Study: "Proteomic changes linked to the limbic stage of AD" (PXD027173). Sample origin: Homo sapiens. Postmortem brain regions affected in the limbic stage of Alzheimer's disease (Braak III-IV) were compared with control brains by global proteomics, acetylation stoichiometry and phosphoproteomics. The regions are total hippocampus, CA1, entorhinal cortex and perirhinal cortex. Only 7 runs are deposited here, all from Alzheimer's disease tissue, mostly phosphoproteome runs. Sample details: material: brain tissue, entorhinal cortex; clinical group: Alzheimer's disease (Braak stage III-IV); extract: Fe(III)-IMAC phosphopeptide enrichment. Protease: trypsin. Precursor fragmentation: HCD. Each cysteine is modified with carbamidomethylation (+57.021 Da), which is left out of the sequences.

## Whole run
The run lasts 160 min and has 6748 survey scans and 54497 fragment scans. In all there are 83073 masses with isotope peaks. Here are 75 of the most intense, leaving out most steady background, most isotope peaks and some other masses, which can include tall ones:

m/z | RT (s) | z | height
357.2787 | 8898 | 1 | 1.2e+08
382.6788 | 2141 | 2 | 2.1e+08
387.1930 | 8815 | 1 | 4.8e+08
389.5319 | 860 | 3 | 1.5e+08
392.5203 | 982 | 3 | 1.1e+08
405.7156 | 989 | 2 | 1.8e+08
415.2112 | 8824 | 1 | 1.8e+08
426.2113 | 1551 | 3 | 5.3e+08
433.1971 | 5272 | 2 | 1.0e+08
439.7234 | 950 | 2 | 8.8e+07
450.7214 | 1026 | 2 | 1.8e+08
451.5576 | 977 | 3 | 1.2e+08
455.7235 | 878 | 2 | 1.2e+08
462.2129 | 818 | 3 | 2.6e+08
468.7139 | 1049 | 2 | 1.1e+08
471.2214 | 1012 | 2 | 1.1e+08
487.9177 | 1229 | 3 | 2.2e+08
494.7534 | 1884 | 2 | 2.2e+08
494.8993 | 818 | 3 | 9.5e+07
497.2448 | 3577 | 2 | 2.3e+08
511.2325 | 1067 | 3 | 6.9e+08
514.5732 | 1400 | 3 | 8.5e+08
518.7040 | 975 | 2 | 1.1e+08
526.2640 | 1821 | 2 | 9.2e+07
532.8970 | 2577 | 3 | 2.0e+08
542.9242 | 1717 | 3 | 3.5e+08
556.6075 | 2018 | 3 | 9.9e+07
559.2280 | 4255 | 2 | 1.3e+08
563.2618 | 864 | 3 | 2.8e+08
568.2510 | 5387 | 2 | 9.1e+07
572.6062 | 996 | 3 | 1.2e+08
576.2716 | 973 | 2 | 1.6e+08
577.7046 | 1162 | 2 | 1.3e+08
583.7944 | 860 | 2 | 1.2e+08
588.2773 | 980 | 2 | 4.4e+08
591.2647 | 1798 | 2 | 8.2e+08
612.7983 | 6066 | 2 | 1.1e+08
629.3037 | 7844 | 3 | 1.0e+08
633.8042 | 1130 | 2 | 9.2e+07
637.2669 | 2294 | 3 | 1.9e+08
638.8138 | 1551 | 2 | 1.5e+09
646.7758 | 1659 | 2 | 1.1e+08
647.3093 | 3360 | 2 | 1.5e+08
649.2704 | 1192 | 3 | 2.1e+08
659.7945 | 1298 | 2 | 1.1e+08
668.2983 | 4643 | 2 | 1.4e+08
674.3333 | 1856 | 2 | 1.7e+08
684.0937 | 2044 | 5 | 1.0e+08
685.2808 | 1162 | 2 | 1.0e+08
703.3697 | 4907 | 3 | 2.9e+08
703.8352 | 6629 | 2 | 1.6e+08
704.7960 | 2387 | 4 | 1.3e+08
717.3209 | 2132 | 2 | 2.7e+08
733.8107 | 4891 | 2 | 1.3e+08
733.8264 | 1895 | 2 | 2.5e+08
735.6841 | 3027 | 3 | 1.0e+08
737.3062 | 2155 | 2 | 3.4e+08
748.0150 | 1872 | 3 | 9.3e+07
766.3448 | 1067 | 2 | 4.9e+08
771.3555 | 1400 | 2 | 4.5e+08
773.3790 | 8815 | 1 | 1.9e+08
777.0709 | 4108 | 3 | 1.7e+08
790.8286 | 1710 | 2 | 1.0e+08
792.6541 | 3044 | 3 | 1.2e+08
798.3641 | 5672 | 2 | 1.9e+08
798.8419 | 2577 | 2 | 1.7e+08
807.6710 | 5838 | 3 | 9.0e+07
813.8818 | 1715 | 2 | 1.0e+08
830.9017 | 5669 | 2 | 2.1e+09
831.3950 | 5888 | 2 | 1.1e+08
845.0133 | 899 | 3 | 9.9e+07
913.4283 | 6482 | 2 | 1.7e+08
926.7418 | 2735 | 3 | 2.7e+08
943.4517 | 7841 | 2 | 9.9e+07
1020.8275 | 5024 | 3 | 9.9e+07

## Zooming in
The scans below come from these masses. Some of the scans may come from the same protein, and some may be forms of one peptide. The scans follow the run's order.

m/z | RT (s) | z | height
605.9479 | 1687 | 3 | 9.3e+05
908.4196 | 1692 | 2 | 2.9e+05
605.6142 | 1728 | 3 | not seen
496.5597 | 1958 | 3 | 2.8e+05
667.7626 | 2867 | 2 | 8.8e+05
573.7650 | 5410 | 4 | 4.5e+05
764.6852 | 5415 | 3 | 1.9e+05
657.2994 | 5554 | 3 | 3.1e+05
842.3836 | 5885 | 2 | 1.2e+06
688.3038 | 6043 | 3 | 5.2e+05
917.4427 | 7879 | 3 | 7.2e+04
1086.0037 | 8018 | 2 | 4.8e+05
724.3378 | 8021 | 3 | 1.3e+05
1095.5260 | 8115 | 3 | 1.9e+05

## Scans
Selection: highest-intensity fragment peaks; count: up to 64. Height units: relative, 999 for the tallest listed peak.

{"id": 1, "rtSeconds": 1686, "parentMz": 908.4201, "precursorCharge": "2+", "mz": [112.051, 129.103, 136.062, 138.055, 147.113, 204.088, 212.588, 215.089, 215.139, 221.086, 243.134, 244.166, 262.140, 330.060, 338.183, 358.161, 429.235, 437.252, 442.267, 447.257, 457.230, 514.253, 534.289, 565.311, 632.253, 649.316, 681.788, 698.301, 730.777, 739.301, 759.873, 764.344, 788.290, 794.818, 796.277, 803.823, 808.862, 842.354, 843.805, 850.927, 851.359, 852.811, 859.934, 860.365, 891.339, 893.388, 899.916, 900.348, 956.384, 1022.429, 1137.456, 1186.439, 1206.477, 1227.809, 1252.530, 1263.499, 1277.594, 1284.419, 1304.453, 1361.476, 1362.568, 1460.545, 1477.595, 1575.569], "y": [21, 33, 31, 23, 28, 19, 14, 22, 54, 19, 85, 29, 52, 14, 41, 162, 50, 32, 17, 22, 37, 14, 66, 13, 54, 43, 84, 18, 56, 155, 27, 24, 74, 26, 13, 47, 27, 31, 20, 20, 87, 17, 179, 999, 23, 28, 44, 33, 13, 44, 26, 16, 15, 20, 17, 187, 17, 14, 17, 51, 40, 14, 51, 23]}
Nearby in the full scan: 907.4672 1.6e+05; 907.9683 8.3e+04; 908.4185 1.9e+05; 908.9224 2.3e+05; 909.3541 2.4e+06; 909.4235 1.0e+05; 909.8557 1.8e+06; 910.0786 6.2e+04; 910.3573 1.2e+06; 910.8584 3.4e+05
Fragment assignments:
860.365  b7
681.788  y13-NH3 2+
338.183  b3
1362.568  y13-NH3
129.103  y1-H2O
437.252  b4
842.354  b7-H2O
244.166  y2
147.113  y1
442.267  y4
565.311  b5
Peptide matches:
1) LSHVQS[Phospho]QTN[Deamidated]GGPSPTPK (0.30)
Protein: Leucine-rich repeat and fibronectin type-III domain-containing protein 4 (LRFN4, Q6PJG9), if the peptide is right

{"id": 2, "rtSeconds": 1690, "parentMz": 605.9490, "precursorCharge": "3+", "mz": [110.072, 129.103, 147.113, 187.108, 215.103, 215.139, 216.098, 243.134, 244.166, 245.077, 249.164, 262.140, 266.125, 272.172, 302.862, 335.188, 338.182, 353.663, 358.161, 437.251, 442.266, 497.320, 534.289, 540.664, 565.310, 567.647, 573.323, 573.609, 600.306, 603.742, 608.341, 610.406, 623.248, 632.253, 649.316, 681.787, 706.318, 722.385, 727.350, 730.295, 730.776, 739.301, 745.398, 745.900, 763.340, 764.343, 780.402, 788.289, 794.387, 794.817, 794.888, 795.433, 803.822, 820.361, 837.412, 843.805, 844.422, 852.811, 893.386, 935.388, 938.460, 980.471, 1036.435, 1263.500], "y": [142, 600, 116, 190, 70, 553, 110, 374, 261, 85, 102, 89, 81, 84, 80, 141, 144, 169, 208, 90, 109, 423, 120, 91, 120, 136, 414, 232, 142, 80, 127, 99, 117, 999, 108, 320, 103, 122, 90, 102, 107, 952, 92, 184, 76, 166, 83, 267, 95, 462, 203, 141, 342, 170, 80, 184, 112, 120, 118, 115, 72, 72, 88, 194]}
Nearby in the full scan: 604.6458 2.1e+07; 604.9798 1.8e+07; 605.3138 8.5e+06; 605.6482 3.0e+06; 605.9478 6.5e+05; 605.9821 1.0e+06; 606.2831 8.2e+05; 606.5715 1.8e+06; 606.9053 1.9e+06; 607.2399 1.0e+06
Fragment assignments:
129.103  y1-H2O
681.787  y13-NH3 2+
244.166  y2
820.361  y8
353.663  y6 2+
338.182  b3
110.072  Imm-H
608.341  y6-H3PO4
722.385  y8-H3PO4
565.310  b5
147.113  y1
935.388  y9
442.266  y4
706.318  y6
437.251  b4
1036.435  y10
780.402  b7
837.412  y9-H3PO4
763.340  y7
938.460  y10-H3PO4
Peptide matches:
1) LSHVQSQTN[Deamidated]GGPS[Phospho]PTPK (0.90)
Protein: Leucine-rich repeat and fibronectin type-III domain-containing protein 4 (LRFN4, Q6PJG9)

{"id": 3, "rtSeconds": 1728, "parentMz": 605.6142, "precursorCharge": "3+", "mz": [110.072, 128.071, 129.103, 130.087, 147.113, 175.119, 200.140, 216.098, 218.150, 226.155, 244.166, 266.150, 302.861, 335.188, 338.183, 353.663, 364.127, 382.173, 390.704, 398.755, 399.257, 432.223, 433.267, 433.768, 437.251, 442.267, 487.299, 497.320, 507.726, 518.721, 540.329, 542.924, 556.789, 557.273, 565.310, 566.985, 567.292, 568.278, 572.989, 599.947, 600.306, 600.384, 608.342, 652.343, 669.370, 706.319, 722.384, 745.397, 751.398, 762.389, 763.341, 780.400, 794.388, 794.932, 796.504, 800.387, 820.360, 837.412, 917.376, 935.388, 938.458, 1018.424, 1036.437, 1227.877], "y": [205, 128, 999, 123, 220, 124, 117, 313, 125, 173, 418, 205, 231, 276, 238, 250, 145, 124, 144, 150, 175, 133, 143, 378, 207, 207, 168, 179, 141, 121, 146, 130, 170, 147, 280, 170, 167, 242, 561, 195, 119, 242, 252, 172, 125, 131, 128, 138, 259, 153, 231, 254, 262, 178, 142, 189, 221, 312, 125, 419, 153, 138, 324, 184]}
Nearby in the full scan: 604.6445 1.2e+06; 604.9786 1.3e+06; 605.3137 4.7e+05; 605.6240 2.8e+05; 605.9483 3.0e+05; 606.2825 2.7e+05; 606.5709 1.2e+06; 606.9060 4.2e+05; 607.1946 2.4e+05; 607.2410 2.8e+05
Relative to scan 2, the neutral mass is about 1.00 Da lighter. Shared peaks include that scan's b7, y1, y2, y4, y6, y6 2+, y7 and y8.
Fragment assignments:
129.103  y1-H2O
244.166  y2
565.310  b5
780.400  b7
608.342  y6-H3PO4
353.663  y6 2+
338.183  b3
763.341  y7
820.360  y8
147.113  y1
437.251  b4
442.267  y4
110.072  Imm-H
599.947  prec-NH3 3+
226.155  y2-H2O
652.343  b6
762.389  b7-H2O
390.704  b7 2+
1018.424  y10-NH3
432.223  b8-H2O 2+
706.319  y6
722.384  y8-H3PO4
917.376  y9-NH3
382.173  y7 2+
130.087  y1-NH3
Peptide matches:
1) LSHVQSQTNGGPS[Phospho]PTPK (0.85)
Protein: Leucine-rich repeat and fibronectin type-III domain-containing protein 4 (LRFN4, Q6PJG9)

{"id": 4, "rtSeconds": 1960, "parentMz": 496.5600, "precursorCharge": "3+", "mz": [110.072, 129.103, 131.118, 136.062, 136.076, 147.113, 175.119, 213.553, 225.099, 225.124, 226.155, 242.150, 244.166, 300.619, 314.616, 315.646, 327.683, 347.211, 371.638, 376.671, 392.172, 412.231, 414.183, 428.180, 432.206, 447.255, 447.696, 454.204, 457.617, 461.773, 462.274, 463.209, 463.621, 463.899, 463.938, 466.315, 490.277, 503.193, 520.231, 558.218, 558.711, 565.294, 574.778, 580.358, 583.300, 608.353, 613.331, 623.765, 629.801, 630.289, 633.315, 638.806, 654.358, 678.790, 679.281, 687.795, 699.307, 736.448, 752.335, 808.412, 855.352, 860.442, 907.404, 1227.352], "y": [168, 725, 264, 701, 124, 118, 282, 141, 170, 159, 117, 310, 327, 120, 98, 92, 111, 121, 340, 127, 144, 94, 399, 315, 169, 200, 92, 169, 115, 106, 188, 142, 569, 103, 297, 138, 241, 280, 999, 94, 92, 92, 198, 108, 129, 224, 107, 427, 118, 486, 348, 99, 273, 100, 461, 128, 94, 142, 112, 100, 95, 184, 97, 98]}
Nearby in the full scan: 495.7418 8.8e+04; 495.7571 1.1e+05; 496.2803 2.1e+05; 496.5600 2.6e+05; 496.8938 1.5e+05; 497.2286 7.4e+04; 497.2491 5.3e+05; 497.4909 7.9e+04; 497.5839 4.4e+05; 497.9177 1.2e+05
Fragment assignments:
520.231  y5
633.315  y6
371.638  b7 2+
428.180  b8 2+
242.150  int. LGA
175.119  y1
860.442  y9
225.099  b2
110.072  Imm-H
392.172  y3
463.209  y4
583.300  y12-H3PO4 2+
463.899  prec-H3PO4 3+
314.616  b5 2+
855.352  b8
Peptide matches:
1) SHS[Phospho]VHGGLLGAGCR (0.95)
Protein: Leucine-rich repeat and fibronectin type-III domain-containing protein 4 (LRFN4, Q6PJG9)

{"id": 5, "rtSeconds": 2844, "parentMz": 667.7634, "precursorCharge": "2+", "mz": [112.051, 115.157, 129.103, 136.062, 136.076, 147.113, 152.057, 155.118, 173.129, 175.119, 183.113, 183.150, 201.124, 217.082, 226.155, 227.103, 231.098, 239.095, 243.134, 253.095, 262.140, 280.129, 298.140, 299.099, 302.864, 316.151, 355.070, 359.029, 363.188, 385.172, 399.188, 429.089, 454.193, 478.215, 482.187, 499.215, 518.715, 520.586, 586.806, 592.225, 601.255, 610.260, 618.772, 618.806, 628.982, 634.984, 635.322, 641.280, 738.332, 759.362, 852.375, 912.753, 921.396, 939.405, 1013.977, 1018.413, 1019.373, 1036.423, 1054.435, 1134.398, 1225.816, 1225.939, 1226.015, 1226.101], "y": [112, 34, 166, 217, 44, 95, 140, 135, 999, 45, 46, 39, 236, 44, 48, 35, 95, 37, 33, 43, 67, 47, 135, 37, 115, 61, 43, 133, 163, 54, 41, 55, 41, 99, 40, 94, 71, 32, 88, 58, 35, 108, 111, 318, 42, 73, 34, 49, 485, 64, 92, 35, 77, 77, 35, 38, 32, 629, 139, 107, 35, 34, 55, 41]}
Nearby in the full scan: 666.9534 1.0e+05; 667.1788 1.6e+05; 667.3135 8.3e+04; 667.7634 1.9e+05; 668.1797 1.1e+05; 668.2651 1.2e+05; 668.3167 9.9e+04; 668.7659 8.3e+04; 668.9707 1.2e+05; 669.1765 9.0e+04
Fragment assignments:
173.129  a2
1036.423  y9-H3PO4
738.332  y6
201.124  b2
129.103  y1-H2O
363.188  y3
298.140  b3-H2O
618.772  prec-H3PO4 2+
1134.398  y9
478.215  y4
147.113  y1
499.215  b5-H3PO4
852.375  y7
921.396  y8-H3PO4
518.715  y9-H3PO4 2+
262.140  y2
316.151  b3
592.225  int. PYDTD
385.172  b4-H3PO4
641.280  y5
183.113  b2-H2O
136.076  Imm-Y
217.082  int. DT
1019.373  y8
Peptide matches:
1) SIDS[Phospho]NPYDTDK (0.99)
Protein: Vesicle-fusing ATPase (NSF, P46459)

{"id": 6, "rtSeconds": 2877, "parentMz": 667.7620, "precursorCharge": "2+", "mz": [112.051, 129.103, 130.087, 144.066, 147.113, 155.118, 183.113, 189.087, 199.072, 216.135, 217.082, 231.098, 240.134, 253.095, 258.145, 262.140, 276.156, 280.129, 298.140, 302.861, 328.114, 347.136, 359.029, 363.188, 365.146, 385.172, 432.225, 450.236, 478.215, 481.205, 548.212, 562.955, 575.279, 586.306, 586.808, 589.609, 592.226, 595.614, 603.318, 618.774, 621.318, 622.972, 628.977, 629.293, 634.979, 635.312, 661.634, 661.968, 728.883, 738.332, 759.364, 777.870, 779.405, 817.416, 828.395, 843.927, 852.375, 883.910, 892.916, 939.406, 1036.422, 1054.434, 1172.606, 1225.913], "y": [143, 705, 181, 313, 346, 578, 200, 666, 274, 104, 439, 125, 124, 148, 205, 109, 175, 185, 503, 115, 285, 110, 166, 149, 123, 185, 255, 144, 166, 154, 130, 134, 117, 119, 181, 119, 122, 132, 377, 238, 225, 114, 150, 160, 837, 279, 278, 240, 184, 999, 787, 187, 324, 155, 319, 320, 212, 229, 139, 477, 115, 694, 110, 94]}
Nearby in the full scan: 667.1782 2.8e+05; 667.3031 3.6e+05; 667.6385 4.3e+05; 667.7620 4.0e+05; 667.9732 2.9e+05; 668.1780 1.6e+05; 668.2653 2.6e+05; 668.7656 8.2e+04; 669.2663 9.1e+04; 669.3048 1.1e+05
Same precursor as scan 5. A modification may sit on another residue here, which would move the fragments between the two sites. Shared peaks include that scan's y1, y2, y3, y4, y6 and y7.
Fragment assignments:
738.332  y6
129.103  y1-H2O
1054.434  y9
298.140  b3-H3PO4
939.406  y8
147.113  y1
618.774  prec-H3PO4 2+
852.375  y7
183.113  b2-H3PO4
385.172  b4-H3PO4
130.087  y1-NH3
478.215  y4
363.188  y3
253.095  a2
592.226  int. PYDTD
1036.422  y9-H2O
262.140  y2
Peptide matches:
1) S[Phospho]IDSNPYDTDK (0.99)
Protein: Vesicle-fusing ATPase (NSF, P46459)

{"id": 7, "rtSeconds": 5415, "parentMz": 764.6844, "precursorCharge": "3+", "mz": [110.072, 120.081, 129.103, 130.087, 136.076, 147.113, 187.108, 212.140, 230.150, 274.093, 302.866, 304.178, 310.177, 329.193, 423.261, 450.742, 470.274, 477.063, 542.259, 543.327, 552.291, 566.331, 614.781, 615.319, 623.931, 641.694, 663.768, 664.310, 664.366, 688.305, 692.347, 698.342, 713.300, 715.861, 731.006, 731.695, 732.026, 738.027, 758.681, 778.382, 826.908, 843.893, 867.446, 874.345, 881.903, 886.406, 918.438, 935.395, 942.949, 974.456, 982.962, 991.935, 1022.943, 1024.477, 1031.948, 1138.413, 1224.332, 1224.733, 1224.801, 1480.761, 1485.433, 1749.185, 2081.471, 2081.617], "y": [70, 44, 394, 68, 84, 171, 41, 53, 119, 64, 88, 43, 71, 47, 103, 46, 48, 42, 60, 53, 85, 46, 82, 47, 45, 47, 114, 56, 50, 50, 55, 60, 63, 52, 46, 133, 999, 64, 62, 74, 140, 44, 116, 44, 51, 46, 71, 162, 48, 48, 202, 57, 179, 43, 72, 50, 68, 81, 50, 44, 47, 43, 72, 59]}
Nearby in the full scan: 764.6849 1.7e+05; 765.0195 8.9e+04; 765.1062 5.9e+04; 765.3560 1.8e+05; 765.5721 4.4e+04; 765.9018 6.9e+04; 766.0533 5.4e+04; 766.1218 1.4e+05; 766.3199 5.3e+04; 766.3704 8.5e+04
Fragment assignments:
732.026  prec-H3PO4 3+
129.103  y1-H2O
982.962  y16-H3PO4 2+
1022.943  y16-H2O 2+
147.113  y1
935.395  b15 2+
826.908  y13 2+
230.150  b2
867.446  y7
663.768  b10 2+
423.261  y3
552.291  y9 2+
136.076  Imm-Y
614.781  b10-H3PO4 2+
778.382  y12 2+
1031.948  y16 2+
310.177  y2
918.438  y15-H3PO4 2+
110.072  Imm-H
130.087  y1-NH3
713.300  b11 2+
758.681  prec-H2O 3+
542.259  b5-H3PO4
991.935  b16 2+
664.310  b11-H3PO4 2+
212.140  b2-H2O
688.305  y16 3+
942.949  b16-H3PO4 2+
886.406  b15-H3PO4 2+
874.345  b7
1024.477  b17-H3PO4 2+
Peptide matches:
1) TKENS[Phospho]PHWEHVDLTDIYK (0.99)
Protein: Glutamate receptor ionotropic, NMDA 2B (GRIN2B, Q13224)

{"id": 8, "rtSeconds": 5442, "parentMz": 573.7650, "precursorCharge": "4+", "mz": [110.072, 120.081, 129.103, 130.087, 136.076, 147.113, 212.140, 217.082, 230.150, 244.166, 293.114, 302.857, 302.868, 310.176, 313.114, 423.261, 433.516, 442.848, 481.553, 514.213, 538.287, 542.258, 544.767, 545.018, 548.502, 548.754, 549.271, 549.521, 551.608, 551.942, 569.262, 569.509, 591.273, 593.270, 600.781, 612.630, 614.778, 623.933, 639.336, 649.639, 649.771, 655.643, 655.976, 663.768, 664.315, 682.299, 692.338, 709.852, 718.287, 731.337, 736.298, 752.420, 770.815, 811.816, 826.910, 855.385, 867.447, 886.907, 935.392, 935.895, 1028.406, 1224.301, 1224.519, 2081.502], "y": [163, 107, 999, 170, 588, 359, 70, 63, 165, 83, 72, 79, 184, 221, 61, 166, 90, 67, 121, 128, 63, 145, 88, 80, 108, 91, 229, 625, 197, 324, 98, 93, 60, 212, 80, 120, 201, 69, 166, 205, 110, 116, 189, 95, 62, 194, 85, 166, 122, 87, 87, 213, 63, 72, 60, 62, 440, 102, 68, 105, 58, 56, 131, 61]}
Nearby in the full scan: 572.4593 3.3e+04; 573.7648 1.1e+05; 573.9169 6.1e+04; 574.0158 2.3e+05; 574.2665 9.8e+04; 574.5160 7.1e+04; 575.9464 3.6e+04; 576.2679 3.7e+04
Same neutral mass as scan 7, at another charge and at about the same time. Shared peaks include scan 7's b2, b10 2+, b15 2+, y1, y2, y3, y7 and y13 2+.
Fragment assignments:
129.103  y1-H2O
136.076  Imm-Y
867.447  y7
147.113  y1
551.942  y13 3+ isotope
549.271  prec-H3PO4 4+
310.176  y2
752.420  y6
614.778  b10-H3PO4 2+
551.608  y13 3+
130.087  y1-NH3
709.852  y11 2+
639.336  y5
423.261  y3
230.150  b2
110.072  Imm-H
542.258  b5-H3PO4
514.213  b12 3+
548.502  y17 4+
935.895  b15 2+ isotope
569.262  prec-H2O 4+
663.768  b10 2+
569.509  prec-NH3 4+
548.754  y17 4+ isotope
212.140  b2-H2O
623.933  b15 3+
935.392  b15 2+
442.848  b10 3+
770.815  b12 2+
217.082  int. TD
538.287  y4
664.315  b11-H3PO4 2+
826.910  y13 2+
Peptide matches:
1) TKENS[Phospho]PHWEHVDLTDIYK (0.95)
Protein: Glutamate receptor ionotropic, NMDA 2B (GRIN2B, Q13224)

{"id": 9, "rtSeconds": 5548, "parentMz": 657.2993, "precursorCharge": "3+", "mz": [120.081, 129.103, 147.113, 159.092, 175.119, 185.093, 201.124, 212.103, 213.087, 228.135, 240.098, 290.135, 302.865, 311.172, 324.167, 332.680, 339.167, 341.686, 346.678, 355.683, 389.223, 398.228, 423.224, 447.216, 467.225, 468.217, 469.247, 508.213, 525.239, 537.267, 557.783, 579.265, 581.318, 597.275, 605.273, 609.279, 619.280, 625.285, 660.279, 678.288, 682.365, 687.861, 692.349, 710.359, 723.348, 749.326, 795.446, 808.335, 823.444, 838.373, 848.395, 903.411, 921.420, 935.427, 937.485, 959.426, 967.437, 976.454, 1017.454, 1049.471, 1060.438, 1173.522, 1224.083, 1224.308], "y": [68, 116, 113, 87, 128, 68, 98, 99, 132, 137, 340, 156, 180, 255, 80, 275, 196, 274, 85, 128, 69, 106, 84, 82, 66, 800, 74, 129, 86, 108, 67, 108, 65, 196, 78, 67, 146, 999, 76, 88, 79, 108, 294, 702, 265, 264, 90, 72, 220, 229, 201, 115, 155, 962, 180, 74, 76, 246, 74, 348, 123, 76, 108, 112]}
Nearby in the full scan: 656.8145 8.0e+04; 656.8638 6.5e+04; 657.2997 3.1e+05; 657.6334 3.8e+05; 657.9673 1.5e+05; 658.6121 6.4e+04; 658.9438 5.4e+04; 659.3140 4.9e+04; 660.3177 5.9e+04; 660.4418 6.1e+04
Fragment assignments:
935.427  y7
468.217  y7 2+
710.359  b6-H3PO4
1049.471  y8
723.348  y5
838.373  y6
823.444  b7-H3PO4
597.275  b5-H3PO4
937.485  b8-H3PO4
921.420  b7
228.135  int. IN
213.087  int. PD
355.683  b6-H3PO4 2+
129.103  y1-H2O
903.411  b7-H2O
147.113  y1
537.267  y4
212.103  int. NP
159.092  Imm-W
525.239  y8 2+
423.224  y3
660.279  int. PDWNF
1017.454  b8-H2O
469.247  b8-H3PO4 2+
808.335  b6
120.081  Imm-F
185.093  int. PD-CO
Peptide matches:
1) ENRQS[Phospho]IINPDWNFEK (0.99)
Protein: Vesicle-fusing ATPase (NSF, P46459)

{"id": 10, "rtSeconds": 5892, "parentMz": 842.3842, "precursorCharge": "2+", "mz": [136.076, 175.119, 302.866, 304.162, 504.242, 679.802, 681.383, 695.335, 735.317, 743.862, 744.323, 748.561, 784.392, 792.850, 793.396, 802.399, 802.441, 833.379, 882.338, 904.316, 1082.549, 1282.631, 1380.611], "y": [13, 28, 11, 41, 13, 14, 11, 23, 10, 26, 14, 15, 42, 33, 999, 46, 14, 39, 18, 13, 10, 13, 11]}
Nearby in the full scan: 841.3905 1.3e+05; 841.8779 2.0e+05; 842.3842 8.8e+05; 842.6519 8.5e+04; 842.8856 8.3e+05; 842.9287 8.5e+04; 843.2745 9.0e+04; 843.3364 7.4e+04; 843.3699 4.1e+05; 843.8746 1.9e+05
Fragment assignments:
793.396  prec-H3PO4 2+
304.162  y2
833.379  prec-H2O 2+
175.119  y1
1282.631  b12-H3PO4
136.076  Imm-Y
1380.611  b12
Peptide matches:
1) GIYS[Phospho]CIHGVAIEER (0.50)
2) GIY[Phospho]SCIHGVAIEER (0.10)
Protein: Glutamate receptor ionotropic, NMDA 2B (GRIN2B, Q13224), if the peptide is right

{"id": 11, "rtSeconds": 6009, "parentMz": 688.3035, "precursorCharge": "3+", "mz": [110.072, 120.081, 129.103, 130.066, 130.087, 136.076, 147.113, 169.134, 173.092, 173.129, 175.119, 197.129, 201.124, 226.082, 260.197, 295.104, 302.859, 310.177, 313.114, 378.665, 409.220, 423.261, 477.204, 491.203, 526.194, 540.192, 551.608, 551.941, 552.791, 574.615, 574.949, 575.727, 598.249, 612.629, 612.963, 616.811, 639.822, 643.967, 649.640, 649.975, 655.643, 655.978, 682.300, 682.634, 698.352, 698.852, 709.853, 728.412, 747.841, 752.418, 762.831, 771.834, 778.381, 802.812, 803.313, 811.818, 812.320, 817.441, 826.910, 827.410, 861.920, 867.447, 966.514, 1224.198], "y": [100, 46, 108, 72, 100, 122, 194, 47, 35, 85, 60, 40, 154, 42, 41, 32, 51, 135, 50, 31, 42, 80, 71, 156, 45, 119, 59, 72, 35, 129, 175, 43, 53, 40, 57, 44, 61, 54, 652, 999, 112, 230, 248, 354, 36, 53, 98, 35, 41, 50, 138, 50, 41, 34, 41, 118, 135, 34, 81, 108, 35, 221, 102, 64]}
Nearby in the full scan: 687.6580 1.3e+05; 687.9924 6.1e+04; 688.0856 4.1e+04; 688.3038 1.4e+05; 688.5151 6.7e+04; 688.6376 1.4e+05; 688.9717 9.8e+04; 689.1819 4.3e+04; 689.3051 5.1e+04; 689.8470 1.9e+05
Against scan 8, this peptide measures about 229.14 Da lighter. The peaks in common include that scan's y1, y2, y3, y6, y7, y11 2+, y13 2+ and y13 3+.
Fragment assignments:
682.634  prec-NH3 3+
682.300  prec-H2O 3+
655.978  prec-H3PO4 3+ isotope
867.447  y7
147.113  y1
310.177  y2
812.320  b13-H2O 2+ isotope
136.076  Imm-Y
540.192  b8-H2O 2+
811.818  b13-H2O 2+
655.643  prec-H3PO4 3+
827.410  y13 2+ isotope
129.103  y1-H2O
966.514  y8
110.072  Imm-H
130.087  y1-NH3
709.853  y11 2+
826.910  y13 2+
423.261  y3
551.941  y13 3+ isotope
551.608  y13 3+
771.834  b13-H3PO4 2+
752.418  y6
313.114  b3-H3PO4
616.811  y10 2+
226.082  b2-H2O
778.381  y12 2+
Peptide matches:
1) ENS[Phospho]PHWEHVDLTDIYK (0.99)
Protein: Glutamate receptor ionotropic, NMDA 2B (GRIN2B, Q13224)

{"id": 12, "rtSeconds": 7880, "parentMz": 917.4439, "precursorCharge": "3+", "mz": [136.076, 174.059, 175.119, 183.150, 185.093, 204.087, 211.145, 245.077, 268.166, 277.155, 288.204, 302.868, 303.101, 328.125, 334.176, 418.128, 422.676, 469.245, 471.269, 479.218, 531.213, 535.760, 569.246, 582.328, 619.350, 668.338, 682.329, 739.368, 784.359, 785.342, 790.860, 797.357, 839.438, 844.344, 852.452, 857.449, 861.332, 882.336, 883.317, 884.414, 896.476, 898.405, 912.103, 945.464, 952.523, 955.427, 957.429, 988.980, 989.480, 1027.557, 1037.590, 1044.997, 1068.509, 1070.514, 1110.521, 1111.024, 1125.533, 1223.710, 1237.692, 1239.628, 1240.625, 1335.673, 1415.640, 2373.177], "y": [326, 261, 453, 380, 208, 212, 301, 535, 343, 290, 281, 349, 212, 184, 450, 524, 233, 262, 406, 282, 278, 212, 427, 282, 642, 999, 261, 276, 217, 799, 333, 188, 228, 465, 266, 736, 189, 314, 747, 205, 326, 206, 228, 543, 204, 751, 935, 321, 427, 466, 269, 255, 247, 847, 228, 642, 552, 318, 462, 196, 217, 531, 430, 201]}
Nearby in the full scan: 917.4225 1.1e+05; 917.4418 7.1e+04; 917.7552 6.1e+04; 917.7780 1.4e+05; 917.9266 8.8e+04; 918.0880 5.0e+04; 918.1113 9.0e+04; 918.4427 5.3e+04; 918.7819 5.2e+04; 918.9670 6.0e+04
Fragment assignments:
668.338  y13 2+
957.429  b12
1070.514  b13
955.427  y9
857.449  y9-H3PO4
619.350  y13-H3PO4 2+
1125.533  y11
1335.673  y13
1027.557  y11-H3PO4
844.344  b11
1237.692  y13-H3PO4
175.119  y1
1415.640  b18
569.246  y5
471.269  y5-H3PO4
183.150  int. PL-CO
268.166  int. PLG
211.145  int. PL
288.204  y2
682.329  y6
1068.509  y10
185.093  b2
898.405  y8
797.357  y7
Peptide matches:
1) SPGGSSGGEGALIGSGGSPLGLGTDIGGS[Phospho]IR (0.90)
Protein: Fatty-acid amide hydrolase 1 (FAAH, O00519)

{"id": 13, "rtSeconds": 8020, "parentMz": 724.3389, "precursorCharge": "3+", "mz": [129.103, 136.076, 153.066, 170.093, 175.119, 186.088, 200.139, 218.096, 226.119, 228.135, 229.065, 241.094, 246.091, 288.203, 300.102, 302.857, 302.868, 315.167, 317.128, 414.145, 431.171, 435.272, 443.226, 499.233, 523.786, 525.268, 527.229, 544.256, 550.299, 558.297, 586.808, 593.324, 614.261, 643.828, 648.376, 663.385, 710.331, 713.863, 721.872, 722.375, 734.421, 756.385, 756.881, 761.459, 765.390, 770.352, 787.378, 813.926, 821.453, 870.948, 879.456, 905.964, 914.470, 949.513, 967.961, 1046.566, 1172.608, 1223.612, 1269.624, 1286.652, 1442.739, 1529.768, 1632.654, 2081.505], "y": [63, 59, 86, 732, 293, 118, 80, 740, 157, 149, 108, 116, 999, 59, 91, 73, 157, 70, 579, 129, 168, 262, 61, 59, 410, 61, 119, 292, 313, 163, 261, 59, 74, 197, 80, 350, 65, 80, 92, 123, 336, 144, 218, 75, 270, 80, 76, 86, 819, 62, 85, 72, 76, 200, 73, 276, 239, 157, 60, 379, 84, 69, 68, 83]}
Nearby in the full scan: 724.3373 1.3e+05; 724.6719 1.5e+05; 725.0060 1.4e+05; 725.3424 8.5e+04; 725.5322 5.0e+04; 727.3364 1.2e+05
Fragment assignments:
246.091  b2
821.453  y7
218.096  a2
317.128  b3
523.786  y9 2+
1286.652  y12-H3PO4
663.385  y5
734.421  y6
550.299  y4
175.119  y1
544.256  b5
1046.566  y9
765.390  y15-H3PO4 2+
435.272  y3
586.808  y11-H3PO4 2+
1172.608  y11-H3PO4
949.513  y8
643.828  y12-H3PO4 2+
431.171  b4
558.297  y10-H3PO4 2+
226.119  int. PQ
228.135  int. NL
414.145  b4-NH3
722.375  y14-H3PO4 2+ isotope
527.229  b5-NH3
186.088  int. AN
229.065  b2-NH3
721.872  y14-H3PO4 2+
300.102  b3-NH3
1442.739  y14-H3PO4
770.352  b8-NH3
200.139  int. NL-CO
787.378  b8
914.470  y18-H3PO4 2+
614.261  b6-NH3
315.167  int. NLS
1529.768  y15-H3PO4
288.203  y2
Peptide matches:
1) NMANLSGVNGS[Phospho]PQSALDFIR (0.99)
Protein: Glutamate receptor ionotropic, NMDA 2B (GRIN2B, Q13224)

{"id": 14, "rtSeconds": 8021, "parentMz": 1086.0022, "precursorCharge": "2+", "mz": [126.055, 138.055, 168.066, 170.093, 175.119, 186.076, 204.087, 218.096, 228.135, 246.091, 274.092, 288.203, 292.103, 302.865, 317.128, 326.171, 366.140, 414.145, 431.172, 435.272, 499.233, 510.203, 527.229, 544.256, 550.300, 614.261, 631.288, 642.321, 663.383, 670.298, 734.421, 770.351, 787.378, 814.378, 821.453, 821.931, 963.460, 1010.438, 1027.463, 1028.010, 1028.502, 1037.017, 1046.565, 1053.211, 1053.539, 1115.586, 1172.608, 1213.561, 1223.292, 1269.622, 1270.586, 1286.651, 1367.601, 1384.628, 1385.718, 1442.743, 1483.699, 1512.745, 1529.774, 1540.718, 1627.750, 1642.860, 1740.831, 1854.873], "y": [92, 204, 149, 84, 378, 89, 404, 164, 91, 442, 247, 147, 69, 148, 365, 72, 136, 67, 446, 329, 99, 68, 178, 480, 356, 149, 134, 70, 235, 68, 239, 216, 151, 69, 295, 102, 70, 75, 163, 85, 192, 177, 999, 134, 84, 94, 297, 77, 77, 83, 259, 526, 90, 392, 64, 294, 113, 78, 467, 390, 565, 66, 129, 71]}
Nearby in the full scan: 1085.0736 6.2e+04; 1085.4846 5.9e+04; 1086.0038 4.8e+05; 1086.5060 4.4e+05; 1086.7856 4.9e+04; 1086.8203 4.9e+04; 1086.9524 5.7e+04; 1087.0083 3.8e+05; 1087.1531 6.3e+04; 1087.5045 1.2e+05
The same neutral mass as scan 13, in a different charge state and at about the same time. Shared peaks include scan 13's y1, y2, y3, y4, y5, y6, y7 and y9.
Fragment assignments:
1046.565  y9
1627.750  y15
1286.651  y12-H3PO4
544.256  b5
1529.774  y15-H3PO4
431.172  b4
246.091  b2
1384.628  y12
1540.718  y14
175.119  y1
317.128  b3
550.300  y4
435.272  y3
1172.608  y11-H3PO4
821.453  y7
1442.743  y14-H3PO4
1270.586  y11
734.421  y6
663.383  y5
770.351  b8-NH3
527.229  b5-NH3
1037.017  prec-H3PO4 2+
218.096  a2
1027.463  b11-H3PO4
787.378  b8
614.261  b6-NH3
288.203  y2
631.288  b6
1740.831  y16
1483.699  y13
821.931  y16-H3PO4 2+
1115.586  y10-H3PO4
228.135  int. NL
1367.601  y12-NH3
1213.561  y10
1854.873  y17
963.460  y18 2+
814.378  y15 2+
670.298  b7-H2O
414.145  b4-NH3
1642.860  y16-H3PO4
1385.718  y13-H3PO4
Peptide matches:
1) NMANLSGVNGS[Phospho]PQSALDFIR (0.99)
Protein: Glutamate receptor ionotropic, NMDA 2B (GRIN2B, Q13224)

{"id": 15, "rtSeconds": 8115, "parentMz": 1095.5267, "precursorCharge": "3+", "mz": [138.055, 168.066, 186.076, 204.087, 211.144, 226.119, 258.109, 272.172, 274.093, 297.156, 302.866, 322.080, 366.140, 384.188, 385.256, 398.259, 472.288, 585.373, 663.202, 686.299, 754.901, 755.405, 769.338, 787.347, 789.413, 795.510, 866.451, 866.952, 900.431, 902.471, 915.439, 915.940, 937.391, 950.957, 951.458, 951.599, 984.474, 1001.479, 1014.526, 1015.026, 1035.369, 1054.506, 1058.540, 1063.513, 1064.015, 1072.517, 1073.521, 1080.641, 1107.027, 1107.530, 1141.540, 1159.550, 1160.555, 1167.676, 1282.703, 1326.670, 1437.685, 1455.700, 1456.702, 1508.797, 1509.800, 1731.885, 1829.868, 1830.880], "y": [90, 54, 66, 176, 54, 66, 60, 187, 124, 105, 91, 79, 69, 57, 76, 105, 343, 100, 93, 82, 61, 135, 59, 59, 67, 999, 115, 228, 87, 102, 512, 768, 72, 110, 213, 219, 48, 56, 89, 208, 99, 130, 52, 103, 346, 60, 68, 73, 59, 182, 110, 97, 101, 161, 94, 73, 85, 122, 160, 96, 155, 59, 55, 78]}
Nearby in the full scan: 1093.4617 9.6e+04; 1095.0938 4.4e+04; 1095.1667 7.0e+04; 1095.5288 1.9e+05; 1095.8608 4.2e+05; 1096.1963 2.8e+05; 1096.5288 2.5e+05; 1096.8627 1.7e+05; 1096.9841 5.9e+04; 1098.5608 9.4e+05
Fragment assignments:
795.510  y7
915.940  y17 2+ isotope
915.439  y17 2+
472.288  y4
866.952  y17-H3PO4 2+ isotope
951.599  y9
951.458  y18 2+ isotope
1015.026  y20-H3PO4 2+ isotope
272.172  y2
1167.676  y11
1456.702  b15 isotope
1509.800  y14 isotope
1054.506  b11-H2O
1455.700  b15
866.451  y17-H3PO4 2+
950.957  y18 2+
1141.540  b12-H2O
297.156  int. PQA
398.259  y7 2+
1063.513  y20 2+
1160.555  b12 isotope
585.373  y5
1159.550  b12
1508.797  y14
1282.703  y12
663.202  int. PGS[Phospho]PED
1014.526  y20-H3PO4 2+
900.431  b9
1437.685  b15-H2O
686.299  b7
322.080  int. PGS[Phospho]
1830.880  y17 isotope
385.256  y3
1080.641  y10
1073.521  b11 isotope
789.413  y15-H3PO4 2+
226.119  int. PQ
754.901  y14 2+
1072.517  b11
258.109  b3
769.338  b8-H2O
1107.027  y21 2+
1731.885  y17-H3PO4
787.347  b8
384.188  int. ASPQ
1001.479  b10
1829.868  y17
211.144  int. PL
Peptide matches:
1) AEGIEGETLTASPQAPGS[Phospho]PEDSEGVPLISLPR (0.99)
Protein: KICSTOR complex protein SZT2 (SZT2, Q5T011)

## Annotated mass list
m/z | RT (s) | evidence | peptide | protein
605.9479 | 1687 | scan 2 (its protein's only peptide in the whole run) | LSHVQSQTN[Deamidated]GGPS[Phospho]PTPK | LRFN4 (rests on one peptide)
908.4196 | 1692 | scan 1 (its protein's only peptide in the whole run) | LSHVQS[Phospho]QTN[Deamidated]GGPSPTPK (only a guess) | LRFN4, if the peptide is right (rests on one peptide)
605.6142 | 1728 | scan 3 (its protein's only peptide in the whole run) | LSHVQSQTNGGPS[Phospho]PTPK | LRFN4 (rests on one peptide)
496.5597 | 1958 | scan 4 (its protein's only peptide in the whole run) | SHS[Phospho]VHGGLLGAGCR | LRFN4 (rests on one peptide)
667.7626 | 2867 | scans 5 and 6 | S[Phospho]IDSNPYDTDK | NSF
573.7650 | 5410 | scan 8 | TKENS[Phospho]PHWEHVDLTDIYK | GRIN2B
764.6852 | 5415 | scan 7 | TKENS[Phospho]PHWEHVDLTDIYK | GRIN2B
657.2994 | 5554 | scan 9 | ENRQS[Phospho]IINPDWNFEK | NSF
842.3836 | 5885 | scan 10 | GIYS[Phospho]CIHGVAIEER (only a guess) | GRIN2B, if the peptide is right
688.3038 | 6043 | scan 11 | ENS[Phospho]PHWEHVDLTDIYK | GRIN2B
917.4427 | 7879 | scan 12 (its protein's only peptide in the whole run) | SPGGSSGGEGALIGSGGSPLGLGTDIGGS[Phospho]IR | FAAH (rests on one peptide)
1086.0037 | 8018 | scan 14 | NMANLSGVNGS[Phospho]PQSALDFIR | GRIN2B
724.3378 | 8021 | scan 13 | NMANLSGVNGS[Phospho]PQSALDFIR | GRIN2B
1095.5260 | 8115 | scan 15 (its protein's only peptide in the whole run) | AEGIEGETLTASPQAPGS[Phospho]PEDSEGVPLISLPR | SZT2 (rests on one peptide)

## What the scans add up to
- Scans 2, 3 and 4: 2 peptides of Leucine-rich repeat and fibronectin type-III domain-containing protein 4 (LRFN4, Q6PJG9). These scans cover residues 553-569 and 608-621 of its 635 residues. Scan 1 may belong here too.
- Scans 5, 6 and 9: 2 peptides of Vesicle-fusing ATPase (NSF, P46459). These scans cover residues 106-116 and 203-217 of its 744 residues.
- Scans 7, 8, 11, 13 and 14: 3 peptides of Glutamate receptor ionotropic, NMDA 2B (GRIN2B, Q13224). These scans cover residues 907-926 and 1139-1156 of its 1484 residues. Scan 10 may belong here too.